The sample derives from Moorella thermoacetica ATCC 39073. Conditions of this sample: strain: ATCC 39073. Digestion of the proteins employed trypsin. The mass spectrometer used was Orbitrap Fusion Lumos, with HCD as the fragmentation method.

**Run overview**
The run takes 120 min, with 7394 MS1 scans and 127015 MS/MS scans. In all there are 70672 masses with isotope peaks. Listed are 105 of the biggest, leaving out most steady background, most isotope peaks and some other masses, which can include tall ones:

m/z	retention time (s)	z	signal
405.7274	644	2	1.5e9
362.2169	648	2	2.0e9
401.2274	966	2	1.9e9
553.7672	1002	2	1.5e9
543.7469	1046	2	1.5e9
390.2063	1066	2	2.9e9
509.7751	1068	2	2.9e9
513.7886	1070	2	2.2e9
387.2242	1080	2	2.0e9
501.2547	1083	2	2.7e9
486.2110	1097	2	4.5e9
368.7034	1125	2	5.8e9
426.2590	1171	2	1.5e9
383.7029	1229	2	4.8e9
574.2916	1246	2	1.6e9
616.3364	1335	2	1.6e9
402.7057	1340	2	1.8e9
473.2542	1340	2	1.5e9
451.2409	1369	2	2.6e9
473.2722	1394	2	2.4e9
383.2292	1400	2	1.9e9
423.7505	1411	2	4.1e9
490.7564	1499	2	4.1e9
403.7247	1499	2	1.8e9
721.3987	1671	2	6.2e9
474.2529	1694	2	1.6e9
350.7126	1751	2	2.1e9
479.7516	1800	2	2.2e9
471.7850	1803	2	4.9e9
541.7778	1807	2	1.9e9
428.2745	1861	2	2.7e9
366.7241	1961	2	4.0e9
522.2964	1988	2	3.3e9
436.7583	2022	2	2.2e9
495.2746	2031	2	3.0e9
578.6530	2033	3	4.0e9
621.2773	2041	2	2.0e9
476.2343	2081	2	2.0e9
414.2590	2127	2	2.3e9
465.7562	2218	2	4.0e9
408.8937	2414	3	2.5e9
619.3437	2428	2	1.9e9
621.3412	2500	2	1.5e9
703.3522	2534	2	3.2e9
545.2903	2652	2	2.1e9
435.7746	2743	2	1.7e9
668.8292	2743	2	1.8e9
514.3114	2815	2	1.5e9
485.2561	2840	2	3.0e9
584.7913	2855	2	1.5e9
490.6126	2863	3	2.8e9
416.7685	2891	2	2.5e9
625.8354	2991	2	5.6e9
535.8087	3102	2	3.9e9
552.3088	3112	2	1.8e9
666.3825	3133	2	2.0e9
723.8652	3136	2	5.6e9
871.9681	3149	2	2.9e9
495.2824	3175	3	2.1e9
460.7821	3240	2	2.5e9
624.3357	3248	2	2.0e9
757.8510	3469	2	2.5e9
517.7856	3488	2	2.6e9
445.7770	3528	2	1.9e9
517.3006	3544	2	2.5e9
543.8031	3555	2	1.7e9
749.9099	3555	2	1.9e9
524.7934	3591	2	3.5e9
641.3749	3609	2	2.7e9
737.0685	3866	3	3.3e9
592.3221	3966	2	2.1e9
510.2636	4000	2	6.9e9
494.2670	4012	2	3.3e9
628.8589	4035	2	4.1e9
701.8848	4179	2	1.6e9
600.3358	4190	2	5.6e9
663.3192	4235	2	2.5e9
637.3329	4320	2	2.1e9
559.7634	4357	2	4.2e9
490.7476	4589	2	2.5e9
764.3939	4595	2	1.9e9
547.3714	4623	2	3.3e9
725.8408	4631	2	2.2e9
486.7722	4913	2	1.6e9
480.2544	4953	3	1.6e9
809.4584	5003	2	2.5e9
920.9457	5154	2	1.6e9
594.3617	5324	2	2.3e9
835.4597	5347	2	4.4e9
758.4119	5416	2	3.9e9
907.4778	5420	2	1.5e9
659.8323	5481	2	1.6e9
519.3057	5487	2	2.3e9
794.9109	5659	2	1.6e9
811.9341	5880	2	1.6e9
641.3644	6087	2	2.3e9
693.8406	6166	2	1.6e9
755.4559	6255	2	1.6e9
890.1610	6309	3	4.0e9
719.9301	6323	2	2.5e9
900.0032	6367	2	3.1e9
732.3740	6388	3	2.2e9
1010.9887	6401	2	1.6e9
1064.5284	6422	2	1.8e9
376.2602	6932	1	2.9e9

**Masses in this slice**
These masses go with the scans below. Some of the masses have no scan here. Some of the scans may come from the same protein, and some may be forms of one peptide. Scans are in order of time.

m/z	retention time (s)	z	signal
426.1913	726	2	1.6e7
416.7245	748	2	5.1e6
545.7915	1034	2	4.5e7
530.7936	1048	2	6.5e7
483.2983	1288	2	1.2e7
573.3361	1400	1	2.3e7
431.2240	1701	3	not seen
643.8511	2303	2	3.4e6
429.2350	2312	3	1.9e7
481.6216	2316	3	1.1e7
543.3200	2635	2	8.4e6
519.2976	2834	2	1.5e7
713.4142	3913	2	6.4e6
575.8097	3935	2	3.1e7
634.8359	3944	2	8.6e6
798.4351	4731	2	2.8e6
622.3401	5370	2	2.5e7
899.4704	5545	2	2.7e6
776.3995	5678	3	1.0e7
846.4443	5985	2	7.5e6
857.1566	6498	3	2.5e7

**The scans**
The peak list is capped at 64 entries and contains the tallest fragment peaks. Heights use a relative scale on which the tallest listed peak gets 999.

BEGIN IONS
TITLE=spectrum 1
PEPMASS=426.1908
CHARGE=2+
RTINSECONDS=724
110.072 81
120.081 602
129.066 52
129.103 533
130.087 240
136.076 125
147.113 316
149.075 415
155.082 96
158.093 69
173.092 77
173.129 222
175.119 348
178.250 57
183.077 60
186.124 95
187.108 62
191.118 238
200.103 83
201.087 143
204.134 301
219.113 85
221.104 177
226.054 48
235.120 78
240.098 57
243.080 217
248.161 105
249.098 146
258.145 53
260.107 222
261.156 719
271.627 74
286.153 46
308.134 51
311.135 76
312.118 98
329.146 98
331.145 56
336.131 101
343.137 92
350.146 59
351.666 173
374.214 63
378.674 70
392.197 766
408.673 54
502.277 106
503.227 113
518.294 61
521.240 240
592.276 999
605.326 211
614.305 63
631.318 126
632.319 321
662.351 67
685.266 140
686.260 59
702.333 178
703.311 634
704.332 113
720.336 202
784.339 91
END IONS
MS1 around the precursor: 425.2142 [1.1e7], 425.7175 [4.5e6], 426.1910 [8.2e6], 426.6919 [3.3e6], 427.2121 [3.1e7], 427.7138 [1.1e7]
Proposed peptide: MQAEMGGK
Probability correct: 99%
Source protein: Type III pantothenate kinase (coaX, Q2RM55)
Assigned peaks: [(592.28, "y6"), (392.20, "y4"), (261.16, "y3"), (703.31, "y7-NH3"), (129.10, "y1-H2O"), (147.11, "y1"), (204.13, "y2"), (130.09, "y1-NH3"), (521.24, "y5"), (260.11, "b2"), (243.08, "b2-NH3"), (720.34, "y7"), (351.67, "y7-H2O²⁺"), (201.09, "int AE"), (503.23, "y5-H2O"), (329.15, "int QAE"), (186.12, "y2-H2O"), (200.10, "int QA"), (173.09, "int AE-CO"), (311.14, "int QAE-H2O"), (187.11, "y2-NH3"), (183.08, "int AE-H2O"), (331.15, "b3")]

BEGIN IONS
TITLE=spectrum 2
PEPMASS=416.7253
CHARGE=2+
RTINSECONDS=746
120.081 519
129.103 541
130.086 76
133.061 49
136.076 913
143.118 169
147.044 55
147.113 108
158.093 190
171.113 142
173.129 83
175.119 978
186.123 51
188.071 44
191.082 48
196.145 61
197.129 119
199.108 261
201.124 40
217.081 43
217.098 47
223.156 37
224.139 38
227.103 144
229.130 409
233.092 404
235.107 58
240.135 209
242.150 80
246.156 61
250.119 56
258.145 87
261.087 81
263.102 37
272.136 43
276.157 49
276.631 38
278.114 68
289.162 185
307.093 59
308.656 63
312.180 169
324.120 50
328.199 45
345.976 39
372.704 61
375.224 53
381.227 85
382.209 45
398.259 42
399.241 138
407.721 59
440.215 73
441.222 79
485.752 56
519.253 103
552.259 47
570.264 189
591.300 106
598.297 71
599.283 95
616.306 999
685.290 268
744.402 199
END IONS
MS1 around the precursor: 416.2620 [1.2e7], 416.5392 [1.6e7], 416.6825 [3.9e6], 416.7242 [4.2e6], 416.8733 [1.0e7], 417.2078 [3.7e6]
Proposed peptide: QLSEVEK
Probability correct: 90%
Source protein: siroheme decarboxylase (Moth_2197, Q2RGF3)
Assigned peaks: [(129.10, "y1-H2O"), (147.11, "y1"), (591.30, "y5"), (258.15, "y2-H2O"), (242.15, "b2"), (130.09, "y1-NH3"), (440.22, "b4-H2O"), (407.72, "parent-H2O²⁺"), (375.22, "y3"), (276.16, "y2"), (224.14, "b2-H2O")]

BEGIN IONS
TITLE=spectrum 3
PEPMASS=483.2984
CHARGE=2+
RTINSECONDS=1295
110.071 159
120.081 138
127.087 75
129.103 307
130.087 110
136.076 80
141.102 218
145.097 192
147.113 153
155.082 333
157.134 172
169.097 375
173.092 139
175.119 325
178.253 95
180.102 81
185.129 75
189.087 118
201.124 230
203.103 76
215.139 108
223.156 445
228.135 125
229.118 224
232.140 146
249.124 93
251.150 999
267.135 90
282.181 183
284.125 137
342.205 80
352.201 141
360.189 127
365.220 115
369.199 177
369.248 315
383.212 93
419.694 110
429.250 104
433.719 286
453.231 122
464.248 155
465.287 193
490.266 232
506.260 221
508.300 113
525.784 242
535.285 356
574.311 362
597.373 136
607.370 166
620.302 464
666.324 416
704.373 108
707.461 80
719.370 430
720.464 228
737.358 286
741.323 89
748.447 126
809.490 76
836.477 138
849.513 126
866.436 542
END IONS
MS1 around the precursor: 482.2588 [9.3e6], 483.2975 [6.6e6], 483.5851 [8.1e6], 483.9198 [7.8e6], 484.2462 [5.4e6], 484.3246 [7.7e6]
Proposed peptide: VELVRPPR
Probability correct: 40%
Source protein: Type III pantothenate kinase (coaX, Q2RM55), if the peptide is right
Assigned peaks: [(175.12, "y1"), (369.25, "y6²⁺"), (201.12, "a2"), (720.46, "y6-NH3"), (229.12, "b2"), (607.37, "y5-NH3"), (352.20, "y3-NH3"), (597.37, "b5"), (508.30, "y4-NH3"), (342.21, "b3")]
Probably mixed in: ATEPALFVNHHGR/3 at m/z 483.59, with b2 173.09, y2 232.14, y3 369.20, y4 506.26, y5 620.30, y6 719.37, y7 866.44

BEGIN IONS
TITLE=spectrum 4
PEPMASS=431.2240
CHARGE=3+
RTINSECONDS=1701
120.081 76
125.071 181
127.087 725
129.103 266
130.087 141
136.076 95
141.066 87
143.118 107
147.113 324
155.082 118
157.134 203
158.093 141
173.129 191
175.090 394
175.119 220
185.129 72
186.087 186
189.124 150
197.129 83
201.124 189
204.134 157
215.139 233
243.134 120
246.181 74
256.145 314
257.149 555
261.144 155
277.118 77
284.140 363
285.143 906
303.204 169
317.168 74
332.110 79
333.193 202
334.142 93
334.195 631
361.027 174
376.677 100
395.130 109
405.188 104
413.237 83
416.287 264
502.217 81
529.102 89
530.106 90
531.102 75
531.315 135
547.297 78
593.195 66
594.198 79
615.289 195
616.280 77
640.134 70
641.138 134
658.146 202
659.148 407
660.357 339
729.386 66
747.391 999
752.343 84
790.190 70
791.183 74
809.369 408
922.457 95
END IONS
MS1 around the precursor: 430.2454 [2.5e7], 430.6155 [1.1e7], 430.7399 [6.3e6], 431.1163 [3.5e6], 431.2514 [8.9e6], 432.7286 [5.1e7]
Proposed peptide: LANAIGHYNYR
Probability correct: 99%
Source protein: siroheme decarboxylase (Moth_2197, Q2RGF3)
Assigned peaks: [(809.37, "y6"), (175.12, "y1"), (157.13, "a2"), (615.29, "y4"), (158.09, "y1-NH3"), (405.19, "y6²⁺"), (376.68, "y5²⁺"), (922.46, "y7"), (136.08, "Imm-Y"), (752.34, "y5"), (185.13, "b2")]

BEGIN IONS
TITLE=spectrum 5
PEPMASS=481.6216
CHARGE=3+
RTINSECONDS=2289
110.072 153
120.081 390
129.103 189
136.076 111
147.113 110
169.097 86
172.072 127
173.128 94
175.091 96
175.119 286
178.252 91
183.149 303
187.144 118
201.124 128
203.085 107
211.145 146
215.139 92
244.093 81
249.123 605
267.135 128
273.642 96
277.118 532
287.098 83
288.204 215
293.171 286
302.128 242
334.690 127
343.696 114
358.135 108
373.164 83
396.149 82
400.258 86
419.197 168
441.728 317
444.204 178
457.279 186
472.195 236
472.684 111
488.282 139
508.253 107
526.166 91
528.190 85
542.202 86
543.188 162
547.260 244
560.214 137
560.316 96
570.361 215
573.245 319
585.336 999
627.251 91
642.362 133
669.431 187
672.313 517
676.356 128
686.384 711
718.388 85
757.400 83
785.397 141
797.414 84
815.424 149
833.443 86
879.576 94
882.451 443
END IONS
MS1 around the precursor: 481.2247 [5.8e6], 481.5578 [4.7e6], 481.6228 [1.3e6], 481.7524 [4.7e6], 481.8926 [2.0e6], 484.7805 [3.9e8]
Proposed peptide: QLGHQPLVIGPGVK
Probability correct: 90%
Source protein: Type III pantothenate kinase (coaX, Q2RM55)
Assigned peaks: [(547.26, "b5-NH3"), (570.36, "y6"), (129.10, "y1-H2O"), (669.43, "y7"), (457.28, "y5"), (110.07, "Imm-H"), (147.11, "y1"), (273.64, "b5-H2O²⁺"), (879.58, "y9"), (400.26, "y4"), (757.40, "b7-NH3")]

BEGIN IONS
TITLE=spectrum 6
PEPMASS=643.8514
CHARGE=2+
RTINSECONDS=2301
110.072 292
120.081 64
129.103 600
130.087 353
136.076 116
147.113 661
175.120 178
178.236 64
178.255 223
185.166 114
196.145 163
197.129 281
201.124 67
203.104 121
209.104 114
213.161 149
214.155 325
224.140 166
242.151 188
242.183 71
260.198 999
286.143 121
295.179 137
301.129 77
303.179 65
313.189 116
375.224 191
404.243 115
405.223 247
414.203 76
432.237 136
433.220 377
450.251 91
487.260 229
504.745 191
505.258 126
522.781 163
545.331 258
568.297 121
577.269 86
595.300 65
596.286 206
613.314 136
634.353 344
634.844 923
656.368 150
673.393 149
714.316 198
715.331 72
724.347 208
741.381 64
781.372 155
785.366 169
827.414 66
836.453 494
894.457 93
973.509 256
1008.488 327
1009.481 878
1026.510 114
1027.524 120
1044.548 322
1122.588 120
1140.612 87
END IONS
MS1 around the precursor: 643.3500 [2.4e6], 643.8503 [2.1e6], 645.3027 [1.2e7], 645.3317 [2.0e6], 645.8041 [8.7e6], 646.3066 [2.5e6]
Proposed peptide: QLAHYQGLDLK selected as M+1
Probability correct: 99%
Source protein: Type III pantothenate kinase (coaX, Q2RM55)
Assigned peaks: [(260.20, "y2"), (634.84, "parent-NH3²⁺"), (1009.48, "b9-NH3"), (147.11, "y1"), (129.10, "y1-H2O"), (836.45, "y7"), (433.22, "b4-NH3"), (130.09, "y1-NH3"), (634.35, "parent-H2O²⁺"), (1008.49, "b9-H2O"), (214.16, "a2"), (1044.55, "y9"), (110.07, "Imm-H"), (545.33, "y5"), (973.51, "y8"), (487.26, "y8²⁺"), (724.35, "b6-NH3"), (596.29, "b5-NH3"), (375.22, "y3"), (504.75, "b9-H2O²⁺"), (242.15, "b2"), (224.14, "b2-H2O"), (522.78, "y9²⁺"), (781.37, "b7-NH3"), (656.37, "y6-NH3"), (673.39, "y6"), (295.18, "b3-H2O"), (432.24, "b4-H2O"), (613.31, "b5"), (286.14, "int GLD"), (1027.52, "y9-NH3"), (136.08, "Imm-Y"), (313.19, "b3"), (209.10, "int AH"), (1026.51, "b9"), (894.46, "b8-NH3"), (450.25, "b4"), (1140.61, "y10-NH3"), (301.13, "int HY"), (414.20, "int QGLD"), (595.30, "b5-H2O"), (741.38, "b6")]

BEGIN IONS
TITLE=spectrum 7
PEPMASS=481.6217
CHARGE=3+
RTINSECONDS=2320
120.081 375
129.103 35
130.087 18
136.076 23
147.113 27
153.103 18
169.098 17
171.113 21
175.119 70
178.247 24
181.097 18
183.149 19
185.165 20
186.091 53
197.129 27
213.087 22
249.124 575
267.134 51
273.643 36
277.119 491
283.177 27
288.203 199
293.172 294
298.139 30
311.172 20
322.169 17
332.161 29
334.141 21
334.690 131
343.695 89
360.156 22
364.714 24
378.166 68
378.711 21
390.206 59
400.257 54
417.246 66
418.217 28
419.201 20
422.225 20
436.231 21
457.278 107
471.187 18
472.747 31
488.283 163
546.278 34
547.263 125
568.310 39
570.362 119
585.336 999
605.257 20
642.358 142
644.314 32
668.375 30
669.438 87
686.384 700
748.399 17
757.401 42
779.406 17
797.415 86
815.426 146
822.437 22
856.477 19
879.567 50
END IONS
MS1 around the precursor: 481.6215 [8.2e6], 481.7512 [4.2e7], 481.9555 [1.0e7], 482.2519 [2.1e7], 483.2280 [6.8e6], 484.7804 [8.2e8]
Same precursor as scan 5. The peaks in common include that scan's y1, y4, y5, y6 and y9.
Proposed peptide: QLGHQPLVIGPGVK
Probability correct: 90%
Source protein: Type III pantothenate kinase (coaX, Q2RM55)
Assigned peaks: [(547.26, "b5-NH3"), (570.36, "y6"), (457.28, "y5"), (400.26, "y4"), (879.57, "y9"), (757.40, "b7-NH3"), (273.64, "b5-H2O²⁺"), (129.10, "y1-H2O"), (546.28, "b5-H2O"), (644.31, "b6-NH3"), (418.22, "b4-H2O"), (147.11, "y1"), (436.23, "b4"), (378.71, "b7-H2O²⁺"), (419.20, "b4-NH3"), (856.48, "b8-NH3"), (130.09, "y1-NH3"), (322.17, "b6-H2O²⁺")]

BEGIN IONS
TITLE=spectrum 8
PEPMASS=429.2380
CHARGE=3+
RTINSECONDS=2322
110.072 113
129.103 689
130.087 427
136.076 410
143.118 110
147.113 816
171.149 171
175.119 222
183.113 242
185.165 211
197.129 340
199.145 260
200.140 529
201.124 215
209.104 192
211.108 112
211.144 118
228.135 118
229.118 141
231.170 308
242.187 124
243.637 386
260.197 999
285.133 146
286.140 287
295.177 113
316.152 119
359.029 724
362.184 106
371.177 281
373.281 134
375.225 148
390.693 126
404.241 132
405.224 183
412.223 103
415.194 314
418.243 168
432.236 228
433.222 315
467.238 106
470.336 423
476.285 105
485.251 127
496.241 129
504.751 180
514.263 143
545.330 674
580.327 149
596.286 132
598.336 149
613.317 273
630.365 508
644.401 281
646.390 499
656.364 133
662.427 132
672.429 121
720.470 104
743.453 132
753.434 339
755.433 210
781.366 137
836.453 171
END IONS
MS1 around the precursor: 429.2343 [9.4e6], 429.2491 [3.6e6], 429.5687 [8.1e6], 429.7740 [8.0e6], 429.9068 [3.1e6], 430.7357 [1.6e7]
Proposed peptide: QLAHYQGLDLK
Probability correct: 90%
Source protein: Type III pantothenate kinase (coaX, Q2RM55)
Assigned peaks: [(260.20, "y2"), (147.11, "y1"), (129.10, "y1-H2O"), (545.33, "y5"), (130.09, "y1-NH3"), (136.08, "Imm-Y"), (433.22, "b4-NH3"), (286.14, "int GLD"), (613.32, "b5"), (432.24, "b4-H2O"), (504.75, "b9-H2O²⁺"), (836.45, "y7"), (375.23, "y3"), (514.26, "y9-NH3²⁺"), (781.37, "b7-NH3"), (656.36, "y6-NH3"), (596.29, "b5-NH3"), (485.25, "int LAHY"), (390.69, "b7-H2O²⁺"), (242.19, "y2-H2O"), (110.07, "Imm-H"), (295.18, "b3-H2O"), (362.18, "b6-H2O²⁺")]
Probably mixed in: NLC(+57.02)PLIK/2 at m/z 429.25, with b2 228.14, y3 373.28, y4 470.34, y5 630.37, y6 743.45

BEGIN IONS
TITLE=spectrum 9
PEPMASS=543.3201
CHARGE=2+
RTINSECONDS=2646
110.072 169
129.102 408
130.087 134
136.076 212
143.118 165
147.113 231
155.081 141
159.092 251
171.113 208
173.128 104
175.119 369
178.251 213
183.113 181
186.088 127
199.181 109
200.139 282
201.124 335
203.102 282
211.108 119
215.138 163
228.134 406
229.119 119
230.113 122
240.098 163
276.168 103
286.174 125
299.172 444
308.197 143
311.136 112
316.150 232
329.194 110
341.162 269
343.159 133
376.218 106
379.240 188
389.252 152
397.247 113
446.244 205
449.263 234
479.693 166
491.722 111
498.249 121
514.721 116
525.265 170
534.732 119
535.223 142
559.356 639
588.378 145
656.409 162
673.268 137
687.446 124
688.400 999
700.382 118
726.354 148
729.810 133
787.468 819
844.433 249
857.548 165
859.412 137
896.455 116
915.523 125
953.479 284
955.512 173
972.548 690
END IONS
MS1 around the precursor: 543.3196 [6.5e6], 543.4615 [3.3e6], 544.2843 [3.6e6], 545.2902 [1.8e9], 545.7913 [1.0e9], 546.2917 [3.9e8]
Proposed peptide: IGQVEGIITR
Probability correct: 99%
Source protein: Type III pantothenate kinase (coaX, Q2RM55)
Assigned peaks: [(688.40, "y6"), (787.47, "y7"), (972.55, "y9"), (559.36, "y5"), (299.17, "b3"), (175.12, "y1"), (449.26, "y8-H2O²⁺"), (171.11, "b2"), (143.12, "a2"), (389.25, "y3"), (915.52, "y8"), (276.17, "y2")]

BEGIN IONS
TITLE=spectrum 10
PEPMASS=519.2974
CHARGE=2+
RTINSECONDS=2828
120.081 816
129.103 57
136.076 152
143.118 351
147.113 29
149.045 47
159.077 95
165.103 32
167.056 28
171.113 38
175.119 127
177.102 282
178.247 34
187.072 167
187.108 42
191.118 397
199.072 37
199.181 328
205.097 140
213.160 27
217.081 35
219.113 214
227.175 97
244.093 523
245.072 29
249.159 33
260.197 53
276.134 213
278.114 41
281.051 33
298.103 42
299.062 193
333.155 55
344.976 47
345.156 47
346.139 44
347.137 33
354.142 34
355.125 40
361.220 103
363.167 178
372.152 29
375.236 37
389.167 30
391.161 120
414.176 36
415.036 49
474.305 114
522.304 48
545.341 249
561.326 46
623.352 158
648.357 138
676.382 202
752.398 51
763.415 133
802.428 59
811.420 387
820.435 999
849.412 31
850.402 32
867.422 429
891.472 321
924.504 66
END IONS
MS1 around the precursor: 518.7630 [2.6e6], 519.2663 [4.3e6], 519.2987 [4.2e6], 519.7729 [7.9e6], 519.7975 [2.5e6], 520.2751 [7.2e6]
Proposed peptide: LLYSTAELK
Probability correct: 99%
Source protein: siroheme decarboxylase (Moth_2197, Q2RGF3)
Assigned peaks: [(811.42, "y7"), (199.18, "a2"), (136.08, "Imm-Y"), (648.36, "y6"), (227.18, "b2"), (924.50, "y8"), (129.10, "y1-H2O"), (260.20, "y2"), (561.33, "y5"), (147.11, "y1")]
Probably mixed in: FAGSMAISVR/2 at m/z 519.77, with y1 175.12, b2 219.11, b3 276.13, y3 361.22, b4 363.17, y4 474.31, y5 545.34, y6 676.38, y7 763.42, y8 820.44, y9 891.47

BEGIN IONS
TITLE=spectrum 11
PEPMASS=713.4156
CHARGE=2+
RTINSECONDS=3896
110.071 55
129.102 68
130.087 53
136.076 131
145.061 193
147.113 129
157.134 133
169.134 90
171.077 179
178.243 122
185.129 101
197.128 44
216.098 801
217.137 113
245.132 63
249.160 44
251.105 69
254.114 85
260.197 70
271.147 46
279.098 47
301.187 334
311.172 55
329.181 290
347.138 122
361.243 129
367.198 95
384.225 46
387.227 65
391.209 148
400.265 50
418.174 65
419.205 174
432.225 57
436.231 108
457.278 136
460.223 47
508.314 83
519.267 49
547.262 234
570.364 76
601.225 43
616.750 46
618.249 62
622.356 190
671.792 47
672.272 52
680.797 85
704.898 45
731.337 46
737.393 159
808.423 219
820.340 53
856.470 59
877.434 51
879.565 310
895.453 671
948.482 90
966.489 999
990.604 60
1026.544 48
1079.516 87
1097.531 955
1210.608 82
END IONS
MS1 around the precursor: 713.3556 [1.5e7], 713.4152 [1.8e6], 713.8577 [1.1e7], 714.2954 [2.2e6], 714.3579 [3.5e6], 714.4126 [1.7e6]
Against scan 5, the neutral mass is about 17.03 Da lighter. The peaks in common include scan 5's y1, y5, y6 and y9.
Proposed peptide: (-17.03)-QLGHQPLVIGPGVK
Probability correct: 90%
Source protein: Type III pantothenate kinase (coaX, Q2RM55)
Assigned peaks: [(879.57, "y9"), (547.26, "b5"), (419.21, "b4"), (391.21, "a4"), (457.28, "y5"), (147.11, "y1"), (570.36, "y6"), (129.10, "y1-H2O"), (990.60, "y10-NH3"), (856.47, "b8"), (110.07, "Imm-H"), (130.09, "y1-NH3"), (519.27, "a5"), (704.90, "parent-NH3²⁺"), (197.13, "a2")]
Probably mixed in: SGAIMASADNFTIK/2 at m/z 713.36, with b2 145.06, b3 216.10, y2 260.20, b4 329.18, y3 361.24, b5 460.22, y4 508.31, y5 622.36, y7 808.42, y8 895.45, y9 966.49, y10 1097.53, y11 1210.61

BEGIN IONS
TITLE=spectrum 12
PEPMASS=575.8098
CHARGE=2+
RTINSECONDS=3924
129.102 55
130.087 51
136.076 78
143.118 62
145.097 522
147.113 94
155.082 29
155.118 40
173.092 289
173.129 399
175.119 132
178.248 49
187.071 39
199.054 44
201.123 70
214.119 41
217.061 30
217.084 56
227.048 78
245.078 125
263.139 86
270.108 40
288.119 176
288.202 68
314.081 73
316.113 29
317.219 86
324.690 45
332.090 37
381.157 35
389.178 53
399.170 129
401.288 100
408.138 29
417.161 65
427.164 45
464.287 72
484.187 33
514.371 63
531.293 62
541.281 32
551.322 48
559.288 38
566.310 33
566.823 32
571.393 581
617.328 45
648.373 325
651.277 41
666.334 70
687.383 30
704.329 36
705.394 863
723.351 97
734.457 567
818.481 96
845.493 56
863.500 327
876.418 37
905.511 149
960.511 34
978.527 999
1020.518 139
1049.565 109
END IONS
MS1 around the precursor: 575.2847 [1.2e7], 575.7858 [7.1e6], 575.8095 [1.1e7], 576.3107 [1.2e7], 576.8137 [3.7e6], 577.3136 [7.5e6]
Proposed peptide: TADEYGLILR
Probability correct: 99%
Source protein: Type III pantothenate kinase (coaX, Q2RM55)
Assigned peaks: [(978.53, "y8"), (571.39, "y5"), (734.46, "y6"), (145.10, "a2"), (863.50, "y7"), (173.09, "b2"), (288.12, "b3"), (175.12, "y1"), (245.08, "int DE"), (1049.57, "y9"), (401.29, "y3"), (136.08, "Imm-Y"), (288.20, "y2"), (417.16, "b4"), (514.37, "y4"), (845.49, "y7-H2O"), (217.08, "int DE-CO"), (270.11, "b3-H2O"), (187.07, "int AD"), (960.51, "y8-H2O"), (155.08, "b2-H2O"), (408.14, "int DEY"), (316.11, "int ADE")]

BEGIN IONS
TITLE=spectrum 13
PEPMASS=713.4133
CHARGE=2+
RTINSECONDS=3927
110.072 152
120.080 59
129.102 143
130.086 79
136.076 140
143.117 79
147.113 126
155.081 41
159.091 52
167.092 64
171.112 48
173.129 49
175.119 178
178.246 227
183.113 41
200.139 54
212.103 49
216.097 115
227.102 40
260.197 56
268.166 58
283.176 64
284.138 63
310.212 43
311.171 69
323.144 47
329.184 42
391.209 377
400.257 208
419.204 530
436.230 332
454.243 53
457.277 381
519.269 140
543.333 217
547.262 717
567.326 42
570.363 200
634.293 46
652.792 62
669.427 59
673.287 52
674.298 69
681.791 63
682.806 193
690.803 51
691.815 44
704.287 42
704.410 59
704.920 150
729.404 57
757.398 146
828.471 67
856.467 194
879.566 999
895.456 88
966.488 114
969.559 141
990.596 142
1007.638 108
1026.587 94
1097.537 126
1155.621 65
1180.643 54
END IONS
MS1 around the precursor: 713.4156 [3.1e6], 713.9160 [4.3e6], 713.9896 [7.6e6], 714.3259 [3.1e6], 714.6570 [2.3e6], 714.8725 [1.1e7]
The same precursor as scan 11. Shared peaks include scan 11's b4, b5, b8, y1, y5, y6 and y9.
Proposed peptide: (-17.03)-QLGHQPLVIGPGVK
Probability correct: 99%
Source protein: Type III pantothenate kinase (coaX, Q2RM55)
Assigned peaks: [(879.57, "y9"), (547.26, "b5"), (419.20, "b4"), (457.28, "y5"), (391.21, "a4"), (436.23, "int LGHQ"), (400.26, "y4"), (570.36, "y6"), (856.47, "b8"), (110.07, "Imm-H"), (757.40, "b7"), (129.10, "y1-H2O"), (990.60, "y10-NH3"), (969.56, "b9"), (519.27, "a5"), (147.11, "y1"), (1007.64, "y10"), (1026.59, "b10"), (143.12, "int LG-CO"), (130.09, "y1-NH3"), (311.17, "int GPGV"), (828.47, "a8"), (704.41, "parent-H2O²⁺"), (669.43, "y7"), (268.17, "int IGP"), (729.40, "a7"), (1180.64, "b12"), (212.10, "int GPG"), (171.11, "int LG"), (323.14, "int GHQ"), (310.21, "int PLV"), (155.08, "int GP")]
Probably mixed in: SGAIMASADNFTIK/2 at m/z 713.36, with b3 216.10, y2 260.20, b4 329.18, y8 895.46, y9 966.49, y10 1097.54

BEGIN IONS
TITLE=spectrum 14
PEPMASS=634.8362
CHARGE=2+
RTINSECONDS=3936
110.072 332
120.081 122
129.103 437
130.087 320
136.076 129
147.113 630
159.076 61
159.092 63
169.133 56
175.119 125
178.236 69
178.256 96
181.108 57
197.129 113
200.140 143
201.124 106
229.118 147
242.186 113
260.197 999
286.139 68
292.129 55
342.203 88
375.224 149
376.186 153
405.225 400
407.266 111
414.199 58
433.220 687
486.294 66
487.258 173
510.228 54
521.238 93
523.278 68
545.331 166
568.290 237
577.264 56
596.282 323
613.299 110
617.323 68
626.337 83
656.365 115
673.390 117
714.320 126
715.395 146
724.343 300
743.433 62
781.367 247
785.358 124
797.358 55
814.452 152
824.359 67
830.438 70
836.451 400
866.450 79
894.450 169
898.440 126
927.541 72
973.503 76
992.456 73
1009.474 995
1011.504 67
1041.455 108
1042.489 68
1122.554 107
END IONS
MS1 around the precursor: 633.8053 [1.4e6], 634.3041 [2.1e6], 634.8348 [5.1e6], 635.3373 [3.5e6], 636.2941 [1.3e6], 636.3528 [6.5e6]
Relative to scan 8, this peptide measures about 17.03 Da lighter. Shared peaks include that scan's y1, y2, y3, y5 and y7. Shifted by that mass: scan 8's b5 to 596.28.
Proposed peptide: (-17.03)-QLAHYQGLDLK
Probability correct: 99%
Source protein: Type III pantothenate kinase (coaX, Q2RM55)
Assigned peaks: [(260.20, "y2"), (1009.47, "b9"), (433.22, "b4"), (147.11, "y1"), (129.10, "y1-H2O"), (405.23, "a4"), (836.45, "y7"), (110.07, "Imm-H"), (596.28, "b5"), (130.09, "y1-NH3"), (724.34, "b6"), (781.37, "b7"), (568.29, "a5"), (487.26, "y8²⁺"), (894.45, "b8"), (545.33, "y5"), (375.22, "y3"), (229.12, "int LD"), (136.08, "Imm-Y"), (673.39, "y6"), (656.37, "y6-NH3"), (242.19, "y2-H2O"), (197.13, "a2"), (1122.55, "b10"), (201.12, "int LD-CO"), (342.20, "int LDL"), (866.45, "a8"), (973.50, "y8"), (992.46, "b9-NH3"), (286.14, "int GLD"), (414.20, "int QGLD"), (292.13, "int YQ")]

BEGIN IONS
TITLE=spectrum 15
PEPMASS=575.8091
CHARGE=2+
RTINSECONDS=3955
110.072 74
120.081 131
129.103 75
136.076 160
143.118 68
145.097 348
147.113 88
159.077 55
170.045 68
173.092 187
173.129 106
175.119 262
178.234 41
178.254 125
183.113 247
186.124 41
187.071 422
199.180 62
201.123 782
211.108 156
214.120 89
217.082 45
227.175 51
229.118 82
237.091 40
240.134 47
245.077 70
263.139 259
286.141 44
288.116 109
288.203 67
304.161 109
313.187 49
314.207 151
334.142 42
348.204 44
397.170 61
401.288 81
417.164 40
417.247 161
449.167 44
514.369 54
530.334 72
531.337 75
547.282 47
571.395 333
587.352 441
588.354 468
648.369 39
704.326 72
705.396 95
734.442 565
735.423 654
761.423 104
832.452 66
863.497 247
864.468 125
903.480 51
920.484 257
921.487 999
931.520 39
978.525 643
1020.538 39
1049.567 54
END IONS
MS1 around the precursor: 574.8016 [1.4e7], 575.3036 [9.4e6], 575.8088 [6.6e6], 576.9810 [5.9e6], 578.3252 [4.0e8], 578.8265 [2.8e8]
Same precursor as scan 12. Recurring here: that scan's y1, y2, y3, y4, y5, y7, y8 and y9.
Proposed peptide: TADEYGLILR
Probability correct: 99%
Source protein: Type III pantothenate kinase (coaX, Q2RM55)
Assigned peaks: [(978.53, "y8"), (145.10, "a2"), (571.40, "y5"), (175.12, "y1"), (863.50, "y7"), (173.09, "b2"), (136.08, "Imm-Y"), (288.12, "b3"), (401.29, "y3"), (288.20, "y2"), (1049.57, "y9"), (514.37, "y4"), (417.16, "b4")]
Probably mixed in: EVGEFGLIER/2 at m/z 574.80, with b2 229.12, b3 286.14, y2 304.16, y3 417.25, y4 530.33, y5 587.35, y8 920.48

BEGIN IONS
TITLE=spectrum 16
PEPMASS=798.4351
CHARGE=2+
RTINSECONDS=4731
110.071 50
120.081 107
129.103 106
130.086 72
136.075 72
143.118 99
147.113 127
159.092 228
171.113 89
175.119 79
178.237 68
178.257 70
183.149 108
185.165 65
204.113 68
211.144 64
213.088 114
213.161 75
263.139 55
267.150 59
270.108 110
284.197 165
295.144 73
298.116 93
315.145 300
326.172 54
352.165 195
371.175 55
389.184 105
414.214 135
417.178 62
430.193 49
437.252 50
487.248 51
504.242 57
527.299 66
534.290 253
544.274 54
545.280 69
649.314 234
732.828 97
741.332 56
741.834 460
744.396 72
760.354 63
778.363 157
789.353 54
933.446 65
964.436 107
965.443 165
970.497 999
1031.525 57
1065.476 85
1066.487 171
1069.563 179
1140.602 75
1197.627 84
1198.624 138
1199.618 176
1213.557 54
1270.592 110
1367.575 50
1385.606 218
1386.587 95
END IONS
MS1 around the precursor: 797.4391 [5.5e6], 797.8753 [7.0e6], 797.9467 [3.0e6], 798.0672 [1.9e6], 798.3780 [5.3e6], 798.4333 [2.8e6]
Proposed peptide: IVWQVPEAEVAAAGR
Probability correct: 85%
Source protein: siroheme decarboxylase (Moth_2197, Q2RGF3)
Assigned peaks: [(970.50, "y10"), (159.09, "Imm-W"), (1069.56, "y11"), (414.21, "int VWQ"), (1197.63, "y12"), (175.12, "y1"), (213.16, "b2"), (744.40, "y8"), (527.30, "b4"), (185.17, "a2"), (326.17, "int VPE")]

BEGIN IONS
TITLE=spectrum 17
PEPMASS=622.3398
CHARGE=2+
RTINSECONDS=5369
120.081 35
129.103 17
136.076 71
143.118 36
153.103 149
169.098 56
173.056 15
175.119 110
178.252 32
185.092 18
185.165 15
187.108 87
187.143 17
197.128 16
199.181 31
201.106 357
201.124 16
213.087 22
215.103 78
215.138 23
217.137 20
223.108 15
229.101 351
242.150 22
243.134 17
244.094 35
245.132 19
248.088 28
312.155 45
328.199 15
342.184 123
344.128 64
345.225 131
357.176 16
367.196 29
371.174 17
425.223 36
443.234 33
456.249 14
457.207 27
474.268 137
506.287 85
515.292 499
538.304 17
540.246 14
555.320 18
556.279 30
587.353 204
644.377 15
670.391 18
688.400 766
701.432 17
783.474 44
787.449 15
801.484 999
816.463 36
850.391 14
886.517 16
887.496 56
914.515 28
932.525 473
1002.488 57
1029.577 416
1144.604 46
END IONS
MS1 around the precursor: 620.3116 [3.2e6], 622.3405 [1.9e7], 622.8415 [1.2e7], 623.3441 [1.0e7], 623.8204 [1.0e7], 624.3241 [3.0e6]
Proposed peptide: VDPMLTLEGLR
Probability correct: 99%
Source protein: Type III pantothenate kinase (coaX, Q2RM55)
Assigned peaks: [(801.48, "y7"), (688.40, "y6"), (515.29, "y9²⁺"), (932.53, "y8"), (1029.58, "y9"), (201.11, "int PM-CO"), (229.10, "int PM"), (587.35, "y5"), (474.27, "y4"), (345.23, "y3"), (342.18, "int PML"), (175.12, "y1"), (187.11, "a2"), (506.29, "y9-H2O²⁺"), (215.10, "b2"), (344.13, "int DPM"), (1144.60, "y10"), (312.16, "b3"), (783.47, "y7-H2O"), (443.23, "int PMLT"), (556.28, "b5"), (914.52, "y8-H2O"), (215.14, "int LT"), (213.09, "int DP"), (217.14, "int ML-CO"), (245.13, "int ML"), (185.09, "int DP-CO"), (670.39, "y6-H2O"), (187.14, "int LT-CO"), (243.13, "int LE"), (197.13, "int LT-H2O"), (328.20, "y3-NH3")]

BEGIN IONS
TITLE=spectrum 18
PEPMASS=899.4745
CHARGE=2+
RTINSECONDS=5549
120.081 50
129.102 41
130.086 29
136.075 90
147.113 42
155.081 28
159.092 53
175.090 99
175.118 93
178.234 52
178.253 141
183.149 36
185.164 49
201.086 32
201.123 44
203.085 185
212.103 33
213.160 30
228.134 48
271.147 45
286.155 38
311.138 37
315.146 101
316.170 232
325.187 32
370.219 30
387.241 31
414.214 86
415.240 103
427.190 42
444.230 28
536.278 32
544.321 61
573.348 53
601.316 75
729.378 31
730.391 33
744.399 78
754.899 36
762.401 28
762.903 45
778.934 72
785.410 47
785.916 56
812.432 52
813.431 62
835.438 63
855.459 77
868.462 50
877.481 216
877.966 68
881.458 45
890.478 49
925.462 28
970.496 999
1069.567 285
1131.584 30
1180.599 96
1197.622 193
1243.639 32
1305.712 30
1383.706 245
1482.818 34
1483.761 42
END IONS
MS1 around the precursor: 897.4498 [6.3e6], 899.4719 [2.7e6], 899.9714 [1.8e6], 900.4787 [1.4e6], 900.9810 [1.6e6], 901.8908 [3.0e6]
Against scan 16, this peptide measures about 202.08 Da heavier. Shared peaks include that scan's y1, y8, y10, y11 and y12. Shifted by that mass: scan 16's b2 to 415.24 (b4 here), b4 to 729.38 (b6 here).
Proposed peptide: AMIVWQVPEAEVAAAGR
Probability correct: 99%
Source protein: siroheme decarboxylase (Moth_2197, Q2RGF3)
Assigned peaks: [(970.50, "y10"), (1069.57, "y11"), (1383.71, "y13"), (316.17, "b3"), (1197.62, "y12"), (203.09, "b2"), (415.24, "b4"), (315.15, "int WQ"), (175.09, "a2"), (1180.60, "y12-NH3"), (175.12, "y1"), (414.21, "int VWQ"), (744.40, "y8"), (601.32, "b5"), (544.32, "y6"), (159.09, "Imm-W"), (185.16, "int IV-CO"), (228.13, "int QV"), (286.16, "y3-NH3"), (325.19, "int QVP"), (201.09, "int EA"), (729.38, "b6"), (387.24, "a4"), (213.16, "int IV")]

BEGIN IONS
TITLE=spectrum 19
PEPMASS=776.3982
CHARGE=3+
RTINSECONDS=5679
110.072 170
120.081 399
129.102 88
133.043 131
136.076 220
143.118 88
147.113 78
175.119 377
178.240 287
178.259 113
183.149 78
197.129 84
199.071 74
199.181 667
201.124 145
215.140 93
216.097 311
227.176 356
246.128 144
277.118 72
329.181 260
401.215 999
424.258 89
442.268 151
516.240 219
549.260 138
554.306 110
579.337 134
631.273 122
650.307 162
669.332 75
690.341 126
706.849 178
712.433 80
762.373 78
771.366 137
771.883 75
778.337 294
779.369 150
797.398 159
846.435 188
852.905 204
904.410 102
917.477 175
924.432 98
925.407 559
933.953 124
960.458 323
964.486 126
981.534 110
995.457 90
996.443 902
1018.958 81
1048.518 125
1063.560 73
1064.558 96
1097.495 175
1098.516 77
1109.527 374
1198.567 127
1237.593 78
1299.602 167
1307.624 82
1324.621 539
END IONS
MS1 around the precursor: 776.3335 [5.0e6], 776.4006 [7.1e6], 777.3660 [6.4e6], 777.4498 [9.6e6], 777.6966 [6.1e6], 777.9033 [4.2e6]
Proposed peptide: no reliable match

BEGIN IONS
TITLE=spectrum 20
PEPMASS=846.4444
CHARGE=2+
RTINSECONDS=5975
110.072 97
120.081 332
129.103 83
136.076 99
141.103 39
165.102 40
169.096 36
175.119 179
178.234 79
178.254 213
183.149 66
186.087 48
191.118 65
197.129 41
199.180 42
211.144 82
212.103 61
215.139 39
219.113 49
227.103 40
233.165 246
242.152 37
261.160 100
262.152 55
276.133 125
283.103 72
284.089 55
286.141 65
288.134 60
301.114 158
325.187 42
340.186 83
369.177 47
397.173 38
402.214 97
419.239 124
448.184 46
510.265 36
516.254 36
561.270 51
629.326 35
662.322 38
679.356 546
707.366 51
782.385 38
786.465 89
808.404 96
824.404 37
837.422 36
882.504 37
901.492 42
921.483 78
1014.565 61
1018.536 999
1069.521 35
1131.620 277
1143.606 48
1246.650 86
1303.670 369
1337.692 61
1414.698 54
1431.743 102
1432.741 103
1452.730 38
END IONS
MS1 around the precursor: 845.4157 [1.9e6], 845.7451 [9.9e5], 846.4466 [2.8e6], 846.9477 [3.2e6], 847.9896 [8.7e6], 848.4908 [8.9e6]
Proposed peptide: IFQGDLPLEPYPFR
Probability correct: 65%
Next best: LFQGDLPLEPYPFR (35%)
These differ only by I and L, which have the same mass.
Source protein: siroheme decarboxylase (Moth_2197, Q2RGF3)
Assigned peaks under the best match: [(1018.54, "y8"), (679.36, "y5"), (1303.67, "y11"), (120.08, "Imm-F"), (1131.62, "y9"), (233.17, "a2"), (175.12, "y1"), (301.11, "int QGD"), (276.13, "int FQ"), (419.24, "y3"), (261.16, "b2"), (136.08, "Imm-Y"), (402.21, "y3-NH3"), (808.40, "y6"), (1246.65, "y10"), (340.19, "int PLE"), (211.14, "int LP"), (921.48, "y7"), (183.15, "int LP-CO"), (286.14, "int GDL"), (1414.70, "y12-NH3"), (707.37, "y12-H2O²⁺"), (561.27, "b5"), (186.09, "int QG"), (448.18, "int FQGD"), (227.10, "int EP")]

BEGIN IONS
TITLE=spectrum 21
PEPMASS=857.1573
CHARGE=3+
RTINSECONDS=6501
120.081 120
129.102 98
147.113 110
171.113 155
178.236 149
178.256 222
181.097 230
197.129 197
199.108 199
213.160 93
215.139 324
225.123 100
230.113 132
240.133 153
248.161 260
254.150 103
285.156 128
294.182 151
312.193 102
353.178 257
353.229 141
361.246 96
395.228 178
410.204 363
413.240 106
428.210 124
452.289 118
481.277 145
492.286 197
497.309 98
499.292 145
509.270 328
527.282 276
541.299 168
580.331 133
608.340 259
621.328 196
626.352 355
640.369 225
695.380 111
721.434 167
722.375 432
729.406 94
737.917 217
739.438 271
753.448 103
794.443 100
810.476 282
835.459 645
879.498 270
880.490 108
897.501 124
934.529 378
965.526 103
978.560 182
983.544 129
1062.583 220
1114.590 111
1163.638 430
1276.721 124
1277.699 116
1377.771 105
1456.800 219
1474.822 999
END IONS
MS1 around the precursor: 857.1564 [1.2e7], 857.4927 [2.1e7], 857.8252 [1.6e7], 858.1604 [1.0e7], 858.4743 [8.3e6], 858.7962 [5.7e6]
Proposed peptide: EIQGVVLASVVPTLTQVLTEMITK
Probability correct: 99%
Source protein: Type III pantothenate kinase (coaX, Q2RM55)
Assigned peaks: [(1474.82, "y13"), (835.46, "y7"), (722.38, "y6"), (1163.64, "y10"), (934.53, "y8"), (410.20, "b4-H2O"), (626.35, "b6"), (509.27, "b5-H2O"), (215.14, "a2"), (810.48, "b8"), (527.28, "b5"), (739.44, "b7"), (879.50, "b9-H2O"), (248.16, "y2"), (608.34, "b6-H2O"), (353.18, "b3-H2O"), (181.10, "int PT-H2O"), (640.37, "int PTLTQV"), (1062.58, "y9"), (1456.80, "y13-H2O"), (737.92, "y13²⁺"), (199.11, "int PT"), (197.13, "int VP"), (492.29, "y4"), (621.33, "y5"), (978.56, "b10-H2O"), (541.30, "int PTLTQ"), (721.43, "b7-H2O"), (171.11, "int PT-CO"), (294.18, "int PTL-H2O"), (499.29, "a5"), (230.11, "int TQ"), (285.16, "int QGV"), (897.50, "b9"), (428.21, "b4"), (1276.72, "y11"), (147.11, "y1"), (880.49, "y16²⁺"), (413.24, "int PTLT"), (1377.77, "y12"), (312.19, "int PTL"), (225.12, "b2-H2O"), (129.10, "y1-H2O"), (361.25, "y3"), (729.41, "y13-NH3²⁺"), (213.16, "int VL")]

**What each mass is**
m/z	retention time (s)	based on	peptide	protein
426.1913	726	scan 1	MQAEMGGK	coaX
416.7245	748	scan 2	QLSEVEK	siroheme decarboxylase (Q2RGF3)
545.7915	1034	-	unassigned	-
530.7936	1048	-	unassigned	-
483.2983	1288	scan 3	VELVRPPR (only a guess)	coaX, if the peptide is right
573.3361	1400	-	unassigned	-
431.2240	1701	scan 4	LANAIGHYNYR	siroheme decarboxylase (Q2RGF3)
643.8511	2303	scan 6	QLAHYQGLDLK selected as M+1	coaX
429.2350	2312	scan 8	QLAHYQGLDLK	coaX
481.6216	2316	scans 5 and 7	QLGHQPLVIGPGVK	coaX
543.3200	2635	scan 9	IGQVEGIITR	coaX
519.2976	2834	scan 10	LLYSTAELK	siroheme decarboxylase (Q2RGF3)
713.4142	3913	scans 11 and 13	(-17.03)-QLGHQPLVIGPGVK	coaX
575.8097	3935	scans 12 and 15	TADEYGLILR	coaX
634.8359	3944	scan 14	(-17.03)-QLAHYQGLDLK	coaX
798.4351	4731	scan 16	IVWQVPEAEVAAAGR	siroheme decarboxylase (Q2RGF3)
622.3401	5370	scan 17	VDPMLTLEGLR	coaX
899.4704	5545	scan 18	AMIVWQVPEAEVAAAGR	siroheme decarboxylase (Q2RGF3)
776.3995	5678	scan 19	unassigned	-
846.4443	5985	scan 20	IFQGDLPLEPYPFR (I or L uncertain)	siroheme decarboxylase (Q2RGF3)
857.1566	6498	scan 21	EIQGVVLASVVPTLTQVLTEMITK	coaX

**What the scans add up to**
- Scans 1, 5, 6, 7, 8, 9, 11, 12, 13, 14, 15, 17 and 21: 7 peptides of Type III pantothenate kinase (coaX, Q2RM55). These scans cover residues 35-93, 197-214 and 237-247 of its 254 residues. Scan 3 may belong here too.
- Scans 2, 4, 10, 16, 18 and 20: 6 peptides of siroheme decarboxylase (Moth_2197, Q2RGF3). These scans cover residues 4-10, 15-28, 72-88 and 131-150 of its 160 residues.